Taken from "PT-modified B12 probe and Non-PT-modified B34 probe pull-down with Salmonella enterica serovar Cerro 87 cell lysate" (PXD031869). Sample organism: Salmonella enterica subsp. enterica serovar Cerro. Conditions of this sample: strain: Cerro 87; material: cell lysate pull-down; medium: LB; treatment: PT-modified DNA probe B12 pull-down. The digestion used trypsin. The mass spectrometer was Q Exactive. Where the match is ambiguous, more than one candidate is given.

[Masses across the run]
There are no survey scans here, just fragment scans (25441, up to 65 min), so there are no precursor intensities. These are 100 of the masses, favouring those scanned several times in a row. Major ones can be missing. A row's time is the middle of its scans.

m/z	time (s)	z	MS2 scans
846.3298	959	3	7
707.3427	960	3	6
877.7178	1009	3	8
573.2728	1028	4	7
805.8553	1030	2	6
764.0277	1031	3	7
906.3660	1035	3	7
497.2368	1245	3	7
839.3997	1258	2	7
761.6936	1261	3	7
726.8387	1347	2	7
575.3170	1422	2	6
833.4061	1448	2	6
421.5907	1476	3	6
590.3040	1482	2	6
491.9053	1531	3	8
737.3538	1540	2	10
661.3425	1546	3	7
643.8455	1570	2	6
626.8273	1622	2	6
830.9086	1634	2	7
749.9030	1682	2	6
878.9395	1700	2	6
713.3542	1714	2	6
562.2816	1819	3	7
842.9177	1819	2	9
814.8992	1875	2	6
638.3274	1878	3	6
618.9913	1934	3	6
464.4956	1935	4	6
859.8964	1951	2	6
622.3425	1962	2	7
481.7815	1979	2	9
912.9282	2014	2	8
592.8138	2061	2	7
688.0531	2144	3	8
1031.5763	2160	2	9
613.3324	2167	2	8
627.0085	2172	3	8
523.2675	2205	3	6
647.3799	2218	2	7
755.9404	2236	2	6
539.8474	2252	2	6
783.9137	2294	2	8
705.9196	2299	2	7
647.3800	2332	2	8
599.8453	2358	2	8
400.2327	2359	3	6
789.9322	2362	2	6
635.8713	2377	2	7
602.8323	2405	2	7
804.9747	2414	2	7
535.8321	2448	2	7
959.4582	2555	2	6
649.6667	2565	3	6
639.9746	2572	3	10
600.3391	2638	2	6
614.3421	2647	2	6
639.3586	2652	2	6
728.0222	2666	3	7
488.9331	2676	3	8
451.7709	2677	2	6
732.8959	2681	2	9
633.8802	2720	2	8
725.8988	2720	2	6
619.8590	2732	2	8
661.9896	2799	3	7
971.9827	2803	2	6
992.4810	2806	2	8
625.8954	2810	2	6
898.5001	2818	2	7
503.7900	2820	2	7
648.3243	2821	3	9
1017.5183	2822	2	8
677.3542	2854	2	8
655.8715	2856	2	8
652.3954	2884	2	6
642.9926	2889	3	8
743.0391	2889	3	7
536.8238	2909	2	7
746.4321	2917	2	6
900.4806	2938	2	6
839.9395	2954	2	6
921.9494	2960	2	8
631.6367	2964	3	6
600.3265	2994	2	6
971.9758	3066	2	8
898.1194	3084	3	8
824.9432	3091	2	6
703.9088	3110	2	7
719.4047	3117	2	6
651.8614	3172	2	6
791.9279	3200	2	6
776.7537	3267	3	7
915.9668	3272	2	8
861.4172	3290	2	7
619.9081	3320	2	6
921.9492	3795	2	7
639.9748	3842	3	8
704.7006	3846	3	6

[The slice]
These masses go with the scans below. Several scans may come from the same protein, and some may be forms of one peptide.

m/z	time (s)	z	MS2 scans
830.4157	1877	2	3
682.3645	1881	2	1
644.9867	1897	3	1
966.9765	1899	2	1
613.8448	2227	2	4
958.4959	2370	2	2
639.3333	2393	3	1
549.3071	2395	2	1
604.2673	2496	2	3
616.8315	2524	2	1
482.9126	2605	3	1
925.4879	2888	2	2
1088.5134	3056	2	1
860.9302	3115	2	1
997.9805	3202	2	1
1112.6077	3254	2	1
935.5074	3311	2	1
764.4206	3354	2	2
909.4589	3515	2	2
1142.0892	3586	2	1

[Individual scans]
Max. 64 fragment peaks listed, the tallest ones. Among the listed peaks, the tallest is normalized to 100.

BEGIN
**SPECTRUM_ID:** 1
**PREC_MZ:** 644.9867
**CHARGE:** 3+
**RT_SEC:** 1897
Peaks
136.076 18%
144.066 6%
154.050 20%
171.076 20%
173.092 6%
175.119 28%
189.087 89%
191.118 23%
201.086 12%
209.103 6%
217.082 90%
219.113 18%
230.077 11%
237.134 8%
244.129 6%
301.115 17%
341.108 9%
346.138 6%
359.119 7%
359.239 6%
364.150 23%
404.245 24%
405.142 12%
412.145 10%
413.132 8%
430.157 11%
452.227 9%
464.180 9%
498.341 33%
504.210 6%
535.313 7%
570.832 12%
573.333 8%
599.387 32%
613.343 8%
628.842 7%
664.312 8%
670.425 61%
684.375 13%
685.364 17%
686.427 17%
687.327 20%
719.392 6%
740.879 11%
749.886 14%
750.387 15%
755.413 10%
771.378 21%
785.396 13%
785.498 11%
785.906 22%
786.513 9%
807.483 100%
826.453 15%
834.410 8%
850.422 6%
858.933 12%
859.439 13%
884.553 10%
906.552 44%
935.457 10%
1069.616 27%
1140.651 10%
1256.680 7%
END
First choice: SEFAENDAYVHATPLIR
Probability: 0.99
From: Acetyltransferase component of pyruvate dehydrogenase complex (aceF, A0A2T9Q816)
Marked peaks:
m/z 807.48: y(7)+
m/z 217.08: b(2)+
m/z 189.09: a(2)+
m/z 670.43: y(6)+
m/z 906.55: y(8)+
m/z 498.34: y(4)+
m/z 599.39: y(5)+
m/z 175.12: y(1)+
m/z 1069.62: y(9)+
m/z 404.25: y(7)++
m/z 364.15: b(3)+
m/z 191.12: int FA-CO
m/z 219.11: int FA
m/z 136.08: Imm-Y
m/z 685.36: y(12)++
m/z 301.12: int NDA
m/z 750.39: y(13)++ M+1
m/z 749.89: y(13)++
m/z 859.44: y(15)++ M+1
m/z 570.83: y(10)++
m/z 201.09: int AE
m/z 858.93: y(15)++
m/z 230.08: int ND
m/z 740.88: y(13)-H2O++
m/z 430.16: int AEND
m/z 1140.65: y(10)+
m/z 464.18: int NDAY
m/z 341.11: int END-H2O
m/z 237.13: int VH
m/z 535.31: y(9)++
m/z 359.12: int END
m/z 209.10: int HA
m/z 173.09: int AT
m/z 346.14: b(3)-H2O+
m/z 850.42: y(15)-NH3++

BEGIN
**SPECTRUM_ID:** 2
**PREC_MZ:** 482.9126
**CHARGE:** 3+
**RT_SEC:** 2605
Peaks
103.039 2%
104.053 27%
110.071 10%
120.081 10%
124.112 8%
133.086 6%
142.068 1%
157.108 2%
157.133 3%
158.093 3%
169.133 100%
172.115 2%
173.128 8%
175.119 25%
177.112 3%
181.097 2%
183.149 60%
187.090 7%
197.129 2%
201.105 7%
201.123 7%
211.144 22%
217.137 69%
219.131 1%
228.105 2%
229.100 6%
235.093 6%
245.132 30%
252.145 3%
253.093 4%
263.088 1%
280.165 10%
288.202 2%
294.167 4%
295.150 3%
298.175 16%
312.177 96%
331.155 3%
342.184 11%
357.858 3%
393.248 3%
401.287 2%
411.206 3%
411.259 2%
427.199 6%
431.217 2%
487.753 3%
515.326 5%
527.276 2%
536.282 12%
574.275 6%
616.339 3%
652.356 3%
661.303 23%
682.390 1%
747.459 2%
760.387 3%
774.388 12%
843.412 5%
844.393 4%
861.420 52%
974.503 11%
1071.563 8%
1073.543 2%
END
First choice: LMMPISLSFDHR
Probability: 0.99
From: Acetyltransferase component of pyruvate dehydrogenase complex (aceF, A0A2T9Q816)
Marked peaks:
m/z 312.18: y(2)+
m/z 217.14: a(2)+
m/z 183.15: int PI-CO
m/z 861.42: y(7)+
m/z 245.13: b(2)+
m/z 104.05: Imm-M
m/z 175.12: y(1)+
m/z 661.30: y(5)+
m/z 211.14: int PI
m/z 298.18: int PIS
m/z 536.28: y(9)++
m/z 774.39: y(6)+
m/z 342.18: int MPI
m/z 974.50: y(8)+
m/z 280.17: int PIS-H2O
m/z 120.08: Imm-F
m/z 110.07: Imm-H
m/z 173.13: int IS-CO
m/z 1071.56: y(9)+
m/z 201.11: int MP-CO
m/z 201.12: int IS
m/z 229.10: int MP
m/z 574.28: y(4)+
m/z 235.09: int MM-CO
m/z 843.41: y(7)-H2O+
m/z 294.17: y(2)-H2O+
m/z 253.09: int DH
m/z 844.39: y(7)-NH3+
m/z 357.86: y(9)+++
m/z 331.16: y(5)++
m/z 487.75: y(8)++
m/z 295.15: y(2)-NH3+
m/z 158.09: y(1)-NH3+
m/z 411.26: int PISL
m/z 431.22: y(7)++
m/z 157.11: y(1)-H2O+
m/z 527.28: y(9)-H2O++
m/z 263.09: int MM

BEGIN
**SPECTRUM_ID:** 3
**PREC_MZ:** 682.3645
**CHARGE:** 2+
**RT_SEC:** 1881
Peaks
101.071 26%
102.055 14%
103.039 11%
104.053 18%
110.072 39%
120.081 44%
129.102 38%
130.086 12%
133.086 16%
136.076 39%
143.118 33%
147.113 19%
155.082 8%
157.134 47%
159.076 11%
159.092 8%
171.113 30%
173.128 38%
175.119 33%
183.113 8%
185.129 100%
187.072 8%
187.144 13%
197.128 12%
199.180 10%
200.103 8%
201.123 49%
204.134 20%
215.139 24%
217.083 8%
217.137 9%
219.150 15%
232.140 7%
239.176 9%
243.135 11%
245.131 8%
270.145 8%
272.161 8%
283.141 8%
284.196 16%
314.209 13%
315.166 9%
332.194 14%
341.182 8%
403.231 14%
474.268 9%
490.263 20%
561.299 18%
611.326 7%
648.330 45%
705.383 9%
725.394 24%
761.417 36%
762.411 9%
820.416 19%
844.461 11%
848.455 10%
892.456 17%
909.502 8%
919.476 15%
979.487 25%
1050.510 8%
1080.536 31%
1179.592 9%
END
First choice: IAVTSMLSASAQGK
Probability: 0.99
From: Aspartate-semialdehyde dehydrogenase (A6E75_04730, A0A2T9QC88)
Marked peaks:
m/z 185.13: b(2)+
m/z 157.13: a(2)+
m/z 648.33: y(7)+
m/z 129.10: y(1)-H2O+
m/z 761.42: y(8)+
m/z 1080.54: y(11)+
m/z 101.07: Imm-Q
m/z 979.49: y(10)+
m/z 490.26: y(5)+
m/z 204.13: y(2)+
m/z 147.11: y(1)+
m/z 104.05: Imm-M
m/z 561.30: y(6)+
m/z 892.46: y(9)+
m/z 284.20: b(3)+
m/z 403.23: y(4)+
m/z 332.19: y(3)+
m/z 130.09: y(1)-NH3+
m/z 315.17: y(3)-NH3+
m/z 272.16: int AVT

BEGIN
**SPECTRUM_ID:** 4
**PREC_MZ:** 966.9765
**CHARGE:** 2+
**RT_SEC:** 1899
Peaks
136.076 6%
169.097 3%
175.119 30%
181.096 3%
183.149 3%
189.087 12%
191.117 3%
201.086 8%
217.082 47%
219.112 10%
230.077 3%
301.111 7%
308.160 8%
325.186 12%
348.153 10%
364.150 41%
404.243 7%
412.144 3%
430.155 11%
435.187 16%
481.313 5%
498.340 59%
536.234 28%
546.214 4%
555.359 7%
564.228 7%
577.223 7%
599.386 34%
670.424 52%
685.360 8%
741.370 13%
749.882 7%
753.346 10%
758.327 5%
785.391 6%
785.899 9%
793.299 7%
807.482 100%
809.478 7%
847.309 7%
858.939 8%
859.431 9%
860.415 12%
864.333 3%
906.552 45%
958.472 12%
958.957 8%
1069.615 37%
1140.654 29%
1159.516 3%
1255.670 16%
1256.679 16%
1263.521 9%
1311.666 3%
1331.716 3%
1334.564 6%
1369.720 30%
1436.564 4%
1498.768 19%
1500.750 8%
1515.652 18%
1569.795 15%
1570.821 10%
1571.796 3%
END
Same neutral mass as scan 1, in a different charge state and at about the same time. Recurring here: scan 1's y(6)+, y(7)+, y(8)+, y(9)+, y(10)+, y(12)++, y(13)++ and y(15)++.
First choice: SEFAENDAYVHATPLIR
Probability: 0.99
From: Acetyltransferase component of pyruvate dehydrogenase complex (aceF, A0A2T9Q816)
Marked peaks:
m/z 807.48: y(7)+
m/z 498.34: y(4)+
m/z 670.42: y(6)+
m/z 217.08: b(2)+
m/z 906.55: y(8)+
m/z 364.15: b(3)+
m/z 1069.62: y(9)+
m/z 599.39: y(5)+
m/z 175.12: y(1)+
m/z 1369.72: y(12)+
m/z 1140.65: y(10)+
m/z 536.23: a(5)+
m/z 1498.77: y(13)+
m/z 1515.65: b(14)-NH3+
m/z 1256.68: y(11)+ M+1
m/z 435.19: b(4)+
m/z 1255.67: y(11)+
m/z 1569.80: y(14)+
m/z 741.37: y(13)-NH3++
m/z 189.09: a(2)+
m/z 958.47: parent-NH3++
m/z 430.16: int AEND
m/z 219.11: int FA
m/z 348.15: int EFA
m/z 1263.52: b(11)+
m/z 201.09: int AE
m/z 858.94: y(15)++
m/z 685.36: y(12)++
m/z 793.30: b(7)+
m/z 564.23: b(5)+
m/z 749.88: y(13)++
m/z 847.31: b(8)-NH3+
m/z 301.11: int NDA
m/z 1334.56: b(12)+
m/z 136.08: Imm-Y
m/z 758.33: b(14)-NH3++
m/z 481.31: y(4)-NH3+
m/z 546.21: b(5)-H2O+
m/z 230.08: int ND
m/z 864.33: b(8)+
m/z 191.12: int FA-CO

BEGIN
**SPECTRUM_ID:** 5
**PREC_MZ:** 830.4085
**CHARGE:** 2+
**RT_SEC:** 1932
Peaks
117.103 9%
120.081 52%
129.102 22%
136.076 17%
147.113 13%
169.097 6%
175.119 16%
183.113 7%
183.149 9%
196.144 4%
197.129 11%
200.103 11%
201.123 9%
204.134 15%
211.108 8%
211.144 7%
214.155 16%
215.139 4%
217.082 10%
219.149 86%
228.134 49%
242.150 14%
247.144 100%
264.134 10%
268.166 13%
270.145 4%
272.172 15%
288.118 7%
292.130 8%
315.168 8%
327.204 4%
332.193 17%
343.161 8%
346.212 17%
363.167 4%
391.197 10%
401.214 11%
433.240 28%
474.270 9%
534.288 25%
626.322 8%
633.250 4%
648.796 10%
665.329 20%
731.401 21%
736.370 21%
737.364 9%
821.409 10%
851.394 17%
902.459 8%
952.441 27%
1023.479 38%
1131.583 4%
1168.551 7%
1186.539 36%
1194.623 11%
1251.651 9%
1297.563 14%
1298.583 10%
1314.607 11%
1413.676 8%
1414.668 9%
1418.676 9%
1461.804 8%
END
First choice: FVVQYATDAMTTQGK
Probability: 0.99
From: Maltoporin (lamB, P26466)
Marked peaks:
m/z 247.14: b(2)+
m/z 219.15: a(2)+
m/z 120.08: Imm-F
m/z 228.13: int VQ
m/z 1023.48: y(10)+
m/z 1186.54: y(11)+
m/z 433.24: y(4)+
m/z 952.44: y(9)+
m/z 534.29: y(5)+
m/z 129.10: y(1)-H2O+
m/z 736.37: y(7)+
m/z 665.33: y(6)+
m/z 332.19: y(3)+
m/z 851.39: y(8)+
m/z 136.08: Imm-Y
m/z 346.21: b(3)+
m/z 204.13: y(2)+
m/z 1297.56: y(12)-NH3+
m/z 147.11: y(1)+
m/z 1314.61: y(12)+
m/z 264.13: int QY-CO
m/z 217.08: int TD
m/z 821.41: parent-H2O++
m/z 391.20: int VQY
m/z 648.80: y(12)-H2O++
m/z 474.27: b(4)+
m/z 1414.67: y(13)+ M+1
m/z 1413.68: y(13)+
m/z 292.13: int QY
m/z 315.17: y(3)-NH3+
m/z 288.12: int ATD
m/z 327.20: int VVQ
m/z 363.17: int QYA

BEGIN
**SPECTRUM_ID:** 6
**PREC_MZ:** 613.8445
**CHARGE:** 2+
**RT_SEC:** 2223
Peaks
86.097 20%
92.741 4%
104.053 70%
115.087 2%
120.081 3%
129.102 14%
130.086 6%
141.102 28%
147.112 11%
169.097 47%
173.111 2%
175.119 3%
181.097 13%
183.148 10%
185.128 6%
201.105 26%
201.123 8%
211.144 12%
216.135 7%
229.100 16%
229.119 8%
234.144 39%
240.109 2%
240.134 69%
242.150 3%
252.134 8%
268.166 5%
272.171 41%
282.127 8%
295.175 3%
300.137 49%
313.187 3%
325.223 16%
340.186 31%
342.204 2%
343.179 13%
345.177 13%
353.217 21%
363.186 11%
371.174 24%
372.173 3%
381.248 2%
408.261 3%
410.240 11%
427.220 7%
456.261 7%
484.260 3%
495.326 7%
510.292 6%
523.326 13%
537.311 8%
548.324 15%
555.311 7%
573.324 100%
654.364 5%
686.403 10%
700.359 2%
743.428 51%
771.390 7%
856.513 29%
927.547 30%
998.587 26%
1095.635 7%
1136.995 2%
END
First choice: no reliable match

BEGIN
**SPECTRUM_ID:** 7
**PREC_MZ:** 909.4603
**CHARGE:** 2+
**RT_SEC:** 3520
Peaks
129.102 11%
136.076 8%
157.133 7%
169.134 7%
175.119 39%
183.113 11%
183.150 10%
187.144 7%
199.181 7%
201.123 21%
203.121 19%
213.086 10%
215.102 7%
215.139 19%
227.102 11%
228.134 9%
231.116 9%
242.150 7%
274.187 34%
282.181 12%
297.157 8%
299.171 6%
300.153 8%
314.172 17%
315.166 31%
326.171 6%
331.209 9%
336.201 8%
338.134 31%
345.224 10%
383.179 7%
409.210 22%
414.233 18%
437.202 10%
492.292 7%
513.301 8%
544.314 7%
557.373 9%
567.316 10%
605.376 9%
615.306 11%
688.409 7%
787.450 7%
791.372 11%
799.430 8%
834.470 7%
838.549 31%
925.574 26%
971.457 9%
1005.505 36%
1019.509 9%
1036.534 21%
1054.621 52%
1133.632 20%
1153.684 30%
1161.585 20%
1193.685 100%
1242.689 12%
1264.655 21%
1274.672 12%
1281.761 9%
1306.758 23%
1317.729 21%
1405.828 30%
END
First choice: unidentified

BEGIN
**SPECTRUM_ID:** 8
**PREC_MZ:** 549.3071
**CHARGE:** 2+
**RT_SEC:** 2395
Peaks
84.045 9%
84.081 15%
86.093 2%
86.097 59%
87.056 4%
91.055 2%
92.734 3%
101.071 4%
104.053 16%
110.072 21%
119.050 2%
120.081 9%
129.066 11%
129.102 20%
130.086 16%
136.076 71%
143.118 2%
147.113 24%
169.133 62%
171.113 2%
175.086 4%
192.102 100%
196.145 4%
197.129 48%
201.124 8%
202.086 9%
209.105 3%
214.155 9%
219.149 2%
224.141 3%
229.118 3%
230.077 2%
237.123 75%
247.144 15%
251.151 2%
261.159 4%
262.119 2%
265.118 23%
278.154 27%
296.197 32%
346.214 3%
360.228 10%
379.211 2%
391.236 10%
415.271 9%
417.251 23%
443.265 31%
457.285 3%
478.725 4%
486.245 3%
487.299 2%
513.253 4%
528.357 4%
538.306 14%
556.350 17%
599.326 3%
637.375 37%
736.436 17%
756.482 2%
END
First choice: YTPVVFIMK
Probability: 0.99
From: Acetyltransferase component of pyruvate dehydrogenase complex (aceF, A0A2T9Q816)
Marked peaks:
m/z 237.12: a(2)+
m/z 136.08: Imm-Y
m/z 169.13: int PV-CO
m/z 86.10: Imm-L/I
m/z 197.13: int PV
m/z 637.38: y(5)+
m/z 296.20: int PVV
m/z 443.27: int PVVF
m/z 278.15: y(2)+
m/z 147.11: y(1)+
m/z 417.25: y(7)++
m/z 265.12: b(2)+
m/z 129.10: y(1)-H2O+
m/z 556.35: int PVVFI
m/z 736.44: y(6)+
m/z 130.09: y(1)-NH3+
m/z 104.05: Imm-M
m/z 247.14: int VF
m/z 84.08: Imm-K-NH3
m/z 538.31: y(4)+
m/z 391.24: y(3)+
m/z 360.23: int VFI
m/z 120.08: Imm-F
m/z 261.16: int FI
m/z 346.21: int VVF
m/z 219.15: int VF-CO

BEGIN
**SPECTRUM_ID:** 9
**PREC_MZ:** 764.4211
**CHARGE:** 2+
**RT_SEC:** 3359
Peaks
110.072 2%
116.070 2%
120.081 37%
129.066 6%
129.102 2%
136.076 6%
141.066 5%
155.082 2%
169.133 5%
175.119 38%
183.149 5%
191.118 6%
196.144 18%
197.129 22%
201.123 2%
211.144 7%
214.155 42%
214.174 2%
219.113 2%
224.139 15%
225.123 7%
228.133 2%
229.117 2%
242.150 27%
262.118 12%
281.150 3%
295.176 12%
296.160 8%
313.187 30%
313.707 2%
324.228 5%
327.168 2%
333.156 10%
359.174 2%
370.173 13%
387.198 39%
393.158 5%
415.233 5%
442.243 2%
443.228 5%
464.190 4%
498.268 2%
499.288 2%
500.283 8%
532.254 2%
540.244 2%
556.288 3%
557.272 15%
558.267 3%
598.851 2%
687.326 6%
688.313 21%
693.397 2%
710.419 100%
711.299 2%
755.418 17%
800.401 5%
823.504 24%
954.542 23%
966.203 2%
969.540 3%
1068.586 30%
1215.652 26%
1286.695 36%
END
First choice: QLAFNMLPLLPDR
Probability: 0.99
From: Aspartate-semialdehyde dehydrogenase (A6E75_04730, A0A2T9QC88)
Marked peaks:
m/z 710.42: y(6)+
m/z 214.16: a(2)+
m/z 387.20: y(3)+
m/z 175.12: y(1)+
m/z 120.08: Imm-F
m/z 1286.70: y(11)+
m/z 313.19: b(3)+
m/z 1068.59: y(9)+
m/z 242.15: b(2)+
m/z 1215.65: y(10)+
m/z 823.50: y(7)+
m/z 954.54: y(8)+
m/z 688.31: b(6)-NH3+
m/z 755.42: parent-H2O++
m/z 224.14: b(2)-H2O+
m/z 557.27: b(5)-NH3+
m/z 370.17: y(3)-NH3+
m/z 262.12: int FN
m/z 295.18: b(3)-H2O+
m/z 333.16: int AFN
m/z 296.16: b(3)-NH3+
m/z 500.28: y(4)+
m/z 211.14: int LP
m/z 225.12: b(2)-NH3+
m/z 687.33: b(6)-H2O+
m/z 191.12: int AF-CO
m/z 183.15: int LP-CO
m/z 443.23: b(4)-NH3+
m/z 324.23: int LPL
m/z 393.16: int FNM
m/z 556.29: b(5)-H2O+
m/z 359.17: int NML
m/z 442.24: b(4)-H2O+
m/z 219.11: int AF
m/z 693.40: y(6)-NH3+

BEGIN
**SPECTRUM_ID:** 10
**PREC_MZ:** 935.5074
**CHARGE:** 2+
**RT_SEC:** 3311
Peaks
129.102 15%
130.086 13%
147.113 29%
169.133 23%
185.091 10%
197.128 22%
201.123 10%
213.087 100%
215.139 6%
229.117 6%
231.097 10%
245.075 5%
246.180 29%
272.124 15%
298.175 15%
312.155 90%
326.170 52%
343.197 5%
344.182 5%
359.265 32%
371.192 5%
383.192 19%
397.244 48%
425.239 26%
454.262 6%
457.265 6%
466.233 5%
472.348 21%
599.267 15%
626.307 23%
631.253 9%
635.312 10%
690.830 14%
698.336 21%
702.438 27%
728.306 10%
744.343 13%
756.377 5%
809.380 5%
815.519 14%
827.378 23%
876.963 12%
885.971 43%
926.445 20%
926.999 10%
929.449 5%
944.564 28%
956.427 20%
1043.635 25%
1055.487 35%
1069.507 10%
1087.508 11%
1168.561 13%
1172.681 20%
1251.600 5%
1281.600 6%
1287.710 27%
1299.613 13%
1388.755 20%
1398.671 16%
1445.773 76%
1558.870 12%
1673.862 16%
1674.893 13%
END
First choice: VPDIGTDEVEITEILVK
Probability: 0.99
From: Acetyltransferase component of pyruvate dehydrogenase complex (aceF, A0A2T9Q816)
Marked peaks:
m/z 213.09: int PD
m/z 312.16: b(3)+
m/z 1445.77: y(13)+
m/z 326.17: int PDI
m/z 397.24: a(4)+
m/z 885.97: y(16)++
m/z 1055.49: b(10)+
m/z 359.27: y(3)+
m/z 147.11: y(1)+
m/z 246.18: y(2)+
m/z 944.56: y(8)+
m/z 702.44: y(6)+
m/z 1287.71: y(11)+
m/z 425.24: b(4)+
m/z 1043.64: y(9)+
m/z 169.13: a(2)+
m/z 827.38: b(8)+
m/z 197.13: b(2)+
m/z 472.35: y(4)+
m/z 698.34: b(7)+
m/z 1388.76: y(12)+
m/z 926.45: b(9)+
m/z 1172.68: y(10)+
m/z 383.19: int PDIG
m/z 1398.67: b(13)+
m/z 129.10: y(1)-H2O+
m/z 599.27: int PDIGTD
m/z 815.52: y(7)+
m/z 1168.56: b(11)+
m/z 130.09: y(1)-NH3+
m/z 876.96: y(16)-H2O++
m/z 231.10: int TE
m/z 185.09: int PD-CO
m/z 927.00: parent-NH3++
m/z 201.12: int DI-CO
m/z 229.12: int DI
m/z 215.14: int IT
m/z 457.27: int ITEI
m/z 344.18: int EIT
m/z 1251.60: b(12)-H2O+
m/z 245.08: int DE

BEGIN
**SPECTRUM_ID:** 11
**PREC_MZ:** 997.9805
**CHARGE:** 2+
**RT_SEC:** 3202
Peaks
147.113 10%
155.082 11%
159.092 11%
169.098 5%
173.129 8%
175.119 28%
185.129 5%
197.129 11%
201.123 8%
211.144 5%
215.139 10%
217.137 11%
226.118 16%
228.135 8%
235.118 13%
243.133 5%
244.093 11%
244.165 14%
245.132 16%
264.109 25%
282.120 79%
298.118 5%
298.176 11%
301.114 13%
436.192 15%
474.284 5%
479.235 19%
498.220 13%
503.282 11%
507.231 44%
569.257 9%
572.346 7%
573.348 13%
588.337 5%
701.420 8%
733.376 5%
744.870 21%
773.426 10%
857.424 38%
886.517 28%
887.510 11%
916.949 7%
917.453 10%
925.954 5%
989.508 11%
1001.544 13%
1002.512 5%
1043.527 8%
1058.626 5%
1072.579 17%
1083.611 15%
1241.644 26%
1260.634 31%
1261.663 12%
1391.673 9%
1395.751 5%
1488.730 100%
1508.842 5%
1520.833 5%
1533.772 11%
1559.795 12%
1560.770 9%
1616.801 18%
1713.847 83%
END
First choice: SGHPGAPMGMADIAEVLWR
Probability: 0.99
Marked peaks:
m/z 1488.73: y(13)+
m/z 1713.85: y(16)+
m/z 282.12: b(3)+
m/z 507.23: b(6)+
m/z 857.42: y(16)++
m/z 1260.63: y(11)+
m/z 175.12: y(1)+
m/z 886.52: y(7)+
m/z 264.11: b(3)-H2O+
m/z 744.87: y(13)++
m/z 479.24: a(6)+
m/z 1616.80: y(15)+
m/z 1072.58: y(9)+
m/z 226.12: int PGA
m/z 436.19: b(5)+
m/z 1001.54: y(8)+
m/z 235.12: int HP
m/z 573.35: y(4)+
m/z 1559.80: y(14)+
m/z 159.09: Imm-W
m/z 155.08: int PG
m/z 773.43: y(6)+
m/z 917.45: y(17)-NH3++
m/z 1391.67: y(12)+
m/z 916.95: y(17)-H2O++
m/z 169.10: int AP
m/z 474.28: y(3)+
m/z 925.95: y(17)++
m/z 185.13: int IA

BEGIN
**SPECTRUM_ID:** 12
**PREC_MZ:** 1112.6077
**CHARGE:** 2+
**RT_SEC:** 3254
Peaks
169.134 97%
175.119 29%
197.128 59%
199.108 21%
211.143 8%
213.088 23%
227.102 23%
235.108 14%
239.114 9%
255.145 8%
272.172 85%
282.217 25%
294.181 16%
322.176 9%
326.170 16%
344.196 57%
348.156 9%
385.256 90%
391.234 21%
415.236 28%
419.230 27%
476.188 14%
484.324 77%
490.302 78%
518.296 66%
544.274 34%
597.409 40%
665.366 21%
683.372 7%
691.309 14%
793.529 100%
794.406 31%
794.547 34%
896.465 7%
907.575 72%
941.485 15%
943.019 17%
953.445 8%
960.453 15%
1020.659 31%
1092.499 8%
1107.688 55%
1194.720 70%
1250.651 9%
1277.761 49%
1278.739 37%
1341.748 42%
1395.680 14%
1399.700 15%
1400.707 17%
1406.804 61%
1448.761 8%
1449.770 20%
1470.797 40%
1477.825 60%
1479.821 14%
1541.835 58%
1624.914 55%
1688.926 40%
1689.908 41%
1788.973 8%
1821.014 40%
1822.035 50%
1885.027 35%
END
First choice: no confident match

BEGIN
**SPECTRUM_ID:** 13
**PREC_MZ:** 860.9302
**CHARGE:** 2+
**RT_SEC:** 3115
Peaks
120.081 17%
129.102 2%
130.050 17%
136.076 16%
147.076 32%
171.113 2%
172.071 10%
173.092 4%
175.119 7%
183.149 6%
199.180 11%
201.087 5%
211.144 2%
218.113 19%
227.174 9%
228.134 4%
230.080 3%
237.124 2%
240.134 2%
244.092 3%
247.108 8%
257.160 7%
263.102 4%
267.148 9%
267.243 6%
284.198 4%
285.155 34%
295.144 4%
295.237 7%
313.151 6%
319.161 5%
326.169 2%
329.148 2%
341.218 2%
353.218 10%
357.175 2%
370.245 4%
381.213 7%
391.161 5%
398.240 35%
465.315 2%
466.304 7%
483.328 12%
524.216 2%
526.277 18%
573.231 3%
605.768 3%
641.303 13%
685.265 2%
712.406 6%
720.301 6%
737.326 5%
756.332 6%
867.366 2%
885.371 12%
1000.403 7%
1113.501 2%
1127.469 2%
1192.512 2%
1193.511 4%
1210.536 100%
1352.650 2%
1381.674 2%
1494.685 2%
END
First choice: LLNGIPIDEDDFFGR
Probability: 0.99
From: Aspartate-semialdehyde dehydrogenase (A6E75_04730, A0A2T9QC88)
Marked peaks:
m/z 1210.54: y(10)+
m/z 398.24: b(4)+
m/z 285.16: int LNG
m/z 526.28: y(4)+
m/z 120.08: Imm-F
m/z 641.30: y(5)+
m/z 885.37: y(7)+
m/z 199.18: a(2)+
m/z 172.07: int NG
m/z 227.17: b(2)+
m/z 267.15: int FF-CO
m/z 381.21: b(4)-NH3+
m/z 175.12: y(1)+
m/z 1000.40: y(8)+
m/z 756.33: y(6)+
m/z 183.15: int IP-CO
m/z 370.25: a(4)+
m/z 263.10: int DF
m/z 295.14: int FF
m/z 228.13: int LN
m/z 1193.51: y(10)-NH3+
m/z 605.77: y(10)++
m/z 341.22: b(3)+
m/z 867.37: y(7)-H2O+
m/z 171.11: int GI
m/z 211.14: int IP
m/z 1494.69: y(13)+
m/z 326.17: int PID
m/z 685.27: int PIDEDD

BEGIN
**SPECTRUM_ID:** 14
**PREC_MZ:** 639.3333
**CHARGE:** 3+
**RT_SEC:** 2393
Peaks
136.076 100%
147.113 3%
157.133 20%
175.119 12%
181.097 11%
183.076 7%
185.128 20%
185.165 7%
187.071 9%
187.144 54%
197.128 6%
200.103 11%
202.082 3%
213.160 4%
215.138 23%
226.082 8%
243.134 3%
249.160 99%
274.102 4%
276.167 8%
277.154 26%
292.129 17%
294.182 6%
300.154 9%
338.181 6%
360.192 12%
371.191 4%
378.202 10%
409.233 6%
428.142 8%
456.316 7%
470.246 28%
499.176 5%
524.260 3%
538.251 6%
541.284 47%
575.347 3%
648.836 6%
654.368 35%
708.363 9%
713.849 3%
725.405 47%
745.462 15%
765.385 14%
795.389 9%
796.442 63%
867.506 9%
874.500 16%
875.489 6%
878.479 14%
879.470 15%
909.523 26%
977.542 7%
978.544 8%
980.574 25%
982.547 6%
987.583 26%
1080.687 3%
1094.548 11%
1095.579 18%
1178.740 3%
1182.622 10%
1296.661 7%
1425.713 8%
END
First choice: YITIENSDALAALAGHTR
Probability: 0.99
From: Fumarate and nitrate reduction regulatory protein (fnr, P0A2T8)
Marked peaks:
m/z 136.08: Imm-Y
m/z 249.16: a(2)+
m/z 796.44: y(8)+
m/z 187.14: int IT-CO
m/z 541.28: y(5)+
m/z 725.41: y(7)+
m/z 654.37: y(6)+
m/z 470.25: y(4)+
m/z 909.52: y(9)+
m/z 277.15: b(2)+
m/z 215.14: int IT
m/z 185.13: int AL
m/z 157.13: int AL-CO
m/z 1095.58: y(11)+
m/z 175.12: y(1)+
m/z 360.19: b(3)-H2O+
m/z 378.20: b(3)+
m/z 1182.62: y(12)+
m/z 300.15: int DAL
m/z 187.07: int DA
m/z 276.17: y(2)+
m/z 1425.71: y(14)+
m/z 1296.66: y(13)+
m/z 648.84: y(13)++
m/z 197.13: int IT-H2O
m/z 371.19: int DALA
m/z 274.10: int SDA
m/z 202.08: int NS
m/z 524.26: y(5)-NH3+
m/z 243.13: int IE

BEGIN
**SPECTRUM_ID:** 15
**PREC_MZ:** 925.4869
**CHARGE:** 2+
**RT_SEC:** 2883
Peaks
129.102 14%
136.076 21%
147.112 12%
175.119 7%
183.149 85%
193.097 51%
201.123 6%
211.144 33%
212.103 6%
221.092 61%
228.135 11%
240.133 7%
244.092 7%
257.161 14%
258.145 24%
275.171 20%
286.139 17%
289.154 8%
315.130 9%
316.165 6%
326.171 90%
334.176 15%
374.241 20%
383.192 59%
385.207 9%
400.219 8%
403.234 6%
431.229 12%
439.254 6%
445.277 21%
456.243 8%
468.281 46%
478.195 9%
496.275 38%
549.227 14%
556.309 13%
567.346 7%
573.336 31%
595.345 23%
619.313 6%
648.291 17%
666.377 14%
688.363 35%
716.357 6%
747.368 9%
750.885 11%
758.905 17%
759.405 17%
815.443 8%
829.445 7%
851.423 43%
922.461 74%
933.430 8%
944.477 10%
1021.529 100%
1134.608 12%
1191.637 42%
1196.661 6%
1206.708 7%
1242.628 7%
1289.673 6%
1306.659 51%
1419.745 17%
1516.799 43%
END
First choice: no peptide assigned

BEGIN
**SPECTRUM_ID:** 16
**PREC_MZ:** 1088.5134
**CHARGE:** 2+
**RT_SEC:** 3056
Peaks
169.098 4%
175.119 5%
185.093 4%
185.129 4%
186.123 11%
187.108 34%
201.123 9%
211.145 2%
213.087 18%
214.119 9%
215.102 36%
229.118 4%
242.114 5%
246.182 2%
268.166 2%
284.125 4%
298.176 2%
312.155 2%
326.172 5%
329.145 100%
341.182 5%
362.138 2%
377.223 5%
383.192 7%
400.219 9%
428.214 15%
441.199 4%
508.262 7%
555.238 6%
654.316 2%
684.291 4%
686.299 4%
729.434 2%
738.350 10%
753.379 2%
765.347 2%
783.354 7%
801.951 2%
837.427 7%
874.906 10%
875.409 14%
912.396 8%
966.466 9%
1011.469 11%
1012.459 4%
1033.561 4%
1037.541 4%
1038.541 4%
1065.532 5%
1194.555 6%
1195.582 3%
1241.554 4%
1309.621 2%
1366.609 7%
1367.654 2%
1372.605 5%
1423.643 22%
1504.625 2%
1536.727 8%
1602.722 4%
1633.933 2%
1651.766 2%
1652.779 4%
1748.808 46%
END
First choice: DVNVPDIGGDEVEVTEMMVK
Probability: 0.99
From: Acetyltransferase component of pyruvate dehydrogenase complex (aceF, A0A2T9Q816)
Marked peaks:
m/z 329.15: b(3)+
m/z 1748.81: y(16)+
m/z 215.10: b(2)+
m/z 187.11: a(2)+
m/z 1423.64: y(13)+
m/z 213.09: int PD
m/z 428.21: b(4)+
m/z 875.41: y(16)++ M+1
m/z 186.12: int VN-CO
m/z 738.35: y(6)+
m/z 874.91: y(16)++
m/z 966.47: y(8)+
m/z 400.22: a(4)+
m/z 201.12: int VT
m/z 214.12: int VN
m/z 1536.73: y(14)+
m/z 508.26: y(4)+
m/z 383.19: int PDIG
m/z 1366.61: y(12)+
m/z 837.43: y(7)+
m/z 555.24: int PDIGGD
m/z 326.17: int PDI
m/z 377.22: y(3)+
m/z 1065.53: y(9)+
m/z 229.12: int DI
m/z 185.09: int PD-CO
m/z 312.16: int VPD
m/z 1651.77: y(15)+
m/z 246.18: y(2)+
m/z 753.38: b(7)+
m/z 362.14: int TEM

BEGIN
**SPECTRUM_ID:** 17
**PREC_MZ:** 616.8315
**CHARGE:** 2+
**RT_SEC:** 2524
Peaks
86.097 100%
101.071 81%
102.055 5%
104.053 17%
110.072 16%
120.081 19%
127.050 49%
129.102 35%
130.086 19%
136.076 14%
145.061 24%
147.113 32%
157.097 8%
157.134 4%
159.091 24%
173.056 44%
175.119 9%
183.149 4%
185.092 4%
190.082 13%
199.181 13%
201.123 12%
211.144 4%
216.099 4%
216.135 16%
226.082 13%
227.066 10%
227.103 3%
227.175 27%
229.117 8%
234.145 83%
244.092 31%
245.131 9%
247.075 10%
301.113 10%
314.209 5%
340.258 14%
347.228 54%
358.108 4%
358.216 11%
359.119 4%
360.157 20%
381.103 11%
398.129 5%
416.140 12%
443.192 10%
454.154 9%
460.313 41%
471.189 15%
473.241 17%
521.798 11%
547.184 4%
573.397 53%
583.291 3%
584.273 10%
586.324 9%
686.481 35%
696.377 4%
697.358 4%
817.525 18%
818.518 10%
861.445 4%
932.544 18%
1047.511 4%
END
First choice: GDQDMILLLSK
Probability: 0.99
From: Fumarate and nitrate reduction regulatory protein (fnr, P0A2T8)
Marked peaks:
m/z 86.10: Imm-L/I
m/z 234.15: y(2)+
m/z 101.07: Imm-Q
m/z 347.23: y(3)+
m/z 573.40: y(5)+
m/z 173.06: b(2)+
m/z 460.31: y(4)+
m/z 686.48: y(6)+
m/z 129.10: y(1)-H2O+
m/z 147.11: y(1)+
m/z 244.09: int DQ
m/z 227.18: int IL
m/z 145.06: a(2)+
m/z 360.16: int DMI
m/z 130.09: y(1)-NH3+
m/z 932.54: y(8)+
m/z 817.53: y(7)+
m/z 473.24: int DMIL
m/z 104.05: Imm-M
m/z 216.14: y(2)-H2O+
m/z 340.26: int ILL
m/z 199.18: int IL-CO
m/z 201.12: int LS
m/z 416.14: b(4)+
m/z 358.22: int MIL
m/z 521.80: y(9)-H2O++
m/z 301.11: b(3)+
m/z 247.08: int DM
m/z 245.13: int MI
m/z 314.21: int LLS
m/z 398.13: b(4)-H2O+
m/z 359.12: int DQD
m/z 547.18: b(5)+
m/z 216.10: int DQ-CO

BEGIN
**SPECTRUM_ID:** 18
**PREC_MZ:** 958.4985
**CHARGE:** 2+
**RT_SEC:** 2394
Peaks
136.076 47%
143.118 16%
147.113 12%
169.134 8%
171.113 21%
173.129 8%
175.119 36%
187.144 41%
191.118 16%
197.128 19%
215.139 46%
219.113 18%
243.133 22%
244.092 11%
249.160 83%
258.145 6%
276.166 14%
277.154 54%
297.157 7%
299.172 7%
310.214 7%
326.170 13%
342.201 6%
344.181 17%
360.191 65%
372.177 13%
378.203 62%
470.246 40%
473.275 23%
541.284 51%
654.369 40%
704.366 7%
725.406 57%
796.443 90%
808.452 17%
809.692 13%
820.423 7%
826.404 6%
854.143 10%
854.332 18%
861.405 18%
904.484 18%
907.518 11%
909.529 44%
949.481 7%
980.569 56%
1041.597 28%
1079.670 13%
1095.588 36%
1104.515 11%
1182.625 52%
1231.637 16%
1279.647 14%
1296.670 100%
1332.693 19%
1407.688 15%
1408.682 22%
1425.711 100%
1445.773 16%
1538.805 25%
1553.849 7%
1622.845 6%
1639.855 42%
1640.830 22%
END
The same neutral mass as scan 14, at another charge and at about the same time. The peaks in common include scan 14's y(6)+, y(7)+, y(8)+, y(9)+, y(11)+, y(12)+, y(13)+ and y(14)+.
First choice: YITIENSDALAALAGHTR
Probability: 0.99
From: Fumarate and nitrate reduction regulatory protein (fnr, P0A2T8)
Marked peaks:
m/z 1425.71: y(14)+
m/z 1296.67: y(13)+
m/z 796.44: y(8)+
m/z 249.16: a(2)+
m/z 360.19: b(3)-H2O+
m/z 378.20: b(3)+
m/z 725.41: y(7)+
m/z 980.57: y(10)+
m/z 277.15: b(2)+
m/z 1182.63: y(12)+
m/z 541.28: y(5)+
m/z 136.08: Imm-Y
m/z 215.14: int IT
m/z 909.53: y(9)+
m/z 1639.86: y(16)+
m/z 187.14: int IT-CO
m/z 654.37: y(6)+
m/z 470.25: y(4)+
m/z 175.12: y(1)+
m/z 1095.59: y(11)+
m/z 1538.81: y(15)+
m/z 473.28: b(4)-H2O+
m/z 1408.68: y(14)-NH3+
m/z 1640.83: b(16)+
m/z 243.13: int IE
m/z 197.13: int IT-H2O
m/z 344.18: int TIE
m/z 1407.69: y(14)-H2O+
m/z 276.17: y(2)+
m/z 1279.65: y(13)-NH3+
m/z 326.17: int TIE-H2O
m/z 244.09: int EN
m/z 820.42: y(16)++
m/z 949.48: parent-H2O++

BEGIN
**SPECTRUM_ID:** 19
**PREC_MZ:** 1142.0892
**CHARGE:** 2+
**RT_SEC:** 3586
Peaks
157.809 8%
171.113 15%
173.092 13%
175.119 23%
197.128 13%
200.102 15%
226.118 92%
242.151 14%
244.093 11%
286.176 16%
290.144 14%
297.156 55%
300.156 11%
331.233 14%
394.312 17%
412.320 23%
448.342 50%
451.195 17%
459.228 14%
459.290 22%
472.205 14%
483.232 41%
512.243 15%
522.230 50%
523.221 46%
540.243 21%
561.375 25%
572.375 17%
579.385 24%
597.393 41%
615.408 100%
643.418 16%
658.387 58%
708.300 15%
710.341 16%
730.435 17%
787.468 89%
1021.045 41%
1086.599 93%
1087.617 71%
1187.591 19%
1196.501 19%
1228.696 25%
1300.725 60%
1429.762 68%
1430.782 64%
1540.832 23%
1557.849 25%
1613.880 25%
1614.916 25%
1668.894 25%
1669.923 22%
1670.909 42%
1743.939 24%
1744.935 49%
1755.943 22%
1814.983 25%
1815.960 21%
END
First choice: ENPQAWQETLGEIGSAIQALK
Probability: 0.99
From: Cellulose biosynthesis protein BcsQ (bcsQ, Q8Z292)
Marked peaks:
m/z 1086.60: y(11)+
m/z 787.47: y(8)+
m/z 1429.76: y(14)+
m/z 1300.73: y(13)+
m/z 297.16: int PQA
m/z 522.23: b(5)-H2O+
m/z 1744.94: y(16)+ M+1
m/z 523.22: b(5)-NH3+
m/z 483.23: int PQAW
m/z 1814.98: y(17)+
m/z 1557.85: y(15)+
m/z 1743.94: y(16)+
m/z 1540.83: y(15)-NH3+
m/z 459.29: y(4)+
m/z 540.24: b(5)+
m/z 572.38: y(5)+
m/z 730.44: y(7)+
m/z 451.20: b(4)-H2O+
m/z 643.42: y(6)+
m/z 708.30: b(6)-H2O+
m/z 512.24: a(5)+
m/z 331.23: y(3)+
m/z 300.16: int LGE
m/z 244.09: b(2)+

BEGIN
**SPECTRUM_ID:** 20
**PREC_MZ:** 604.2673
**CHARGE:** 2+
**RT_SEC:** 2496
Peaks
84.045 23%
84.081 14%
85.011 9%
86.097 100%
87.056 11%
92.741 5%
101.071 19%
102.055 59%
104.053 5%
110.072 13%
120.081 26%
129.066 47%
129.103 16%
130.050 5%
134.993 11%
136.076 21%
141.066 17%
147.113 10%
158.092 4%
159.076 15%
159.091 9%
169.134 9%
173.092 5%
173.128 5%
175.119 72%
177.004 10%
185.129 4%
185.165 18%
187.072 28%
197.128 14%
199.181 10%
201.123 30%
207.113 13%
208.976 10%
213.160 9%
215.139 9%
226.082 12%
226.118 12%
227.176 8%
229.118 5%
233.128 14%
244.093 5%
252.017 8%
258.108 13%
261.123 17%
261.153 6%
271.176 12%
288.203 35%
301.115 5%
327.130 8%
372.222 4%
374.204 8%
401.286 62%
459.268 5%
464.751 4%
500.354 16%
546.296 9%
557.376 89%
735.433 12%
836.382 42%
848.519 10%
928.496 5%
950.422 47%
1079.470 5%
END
First choice: unknown

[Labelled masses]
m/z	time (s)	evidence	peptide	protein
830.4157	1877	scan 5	FVVQYATDAMTTQGK	lamB
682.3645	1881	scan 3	IAVTSMLSASAQGK	Aspartate-semialdehyde dehydrogenase (A0A2T9QC88)
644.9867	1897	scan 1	SEFAENDAYVHATPLIR	aceF
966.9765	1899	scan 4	SEFAENDAYVHATPLIR	aceF
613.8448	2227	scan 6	no label	-
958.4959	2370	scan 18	YITIENSDALAALAGHTR	fnr
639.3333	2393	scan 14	YITIENSDALAALAGHTR	fnr
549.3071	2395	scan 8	YTPVVFIMK	aceF
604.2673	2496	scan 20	no label	-
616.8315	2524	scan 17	GDQDMILLLSK	fnr
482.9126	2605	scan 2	LMMPISLSFDHR	aceF
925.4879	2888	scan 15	no label	-
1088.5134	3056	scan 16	DVNVPDIGGDEVEVTEMMVK	aceF
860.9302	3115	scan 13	LLNGIPIDEDDFFGR	Aspartate-semialdehyde dehydrogenase (A0A2T9QC88)
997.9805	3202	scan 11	SGHPGAPMGMADIAEVLWR	-
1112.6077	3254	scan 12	no label	-
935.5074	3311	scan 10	VPDIGTDEVEITEILVK	aceF
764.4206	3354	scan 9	QLAFNMLPLLPDR	Aspartate-semialdehyde dehydrogenase (A0A2T9QC88)
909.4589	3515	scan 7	no label	-
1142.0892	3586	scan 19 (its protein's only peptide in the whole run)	ENPQAWQETLGEIGSAIQALK	bcsQ (rests on one peptide)

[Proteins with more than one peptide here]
- Scans 1, 2, 4, 8, 10 and 16: 5 peptides of Acetyltransferase component of pyruvate dehydrogenase complex (aceF, A0A2T9Q816). These scans cover residues 7-23, 208-227, 317-333, 456-464 and 592-603 of its 629 residues.
- Scans 3, 9 and 13: 3 peptides of Aspartate-semialdehyde dehydrogenase (A6E75_04730, A0A2T9QC88). These scans cover residues 153-166 and 179-206 of its 337 residues.
- Scans 14, 17 and 18: 2 peptides of Fumarate and nitrate reduction regulatory protein (fnr, P0A2T8). These scans cover residues 153-163 and 230-247 of its 250 residues.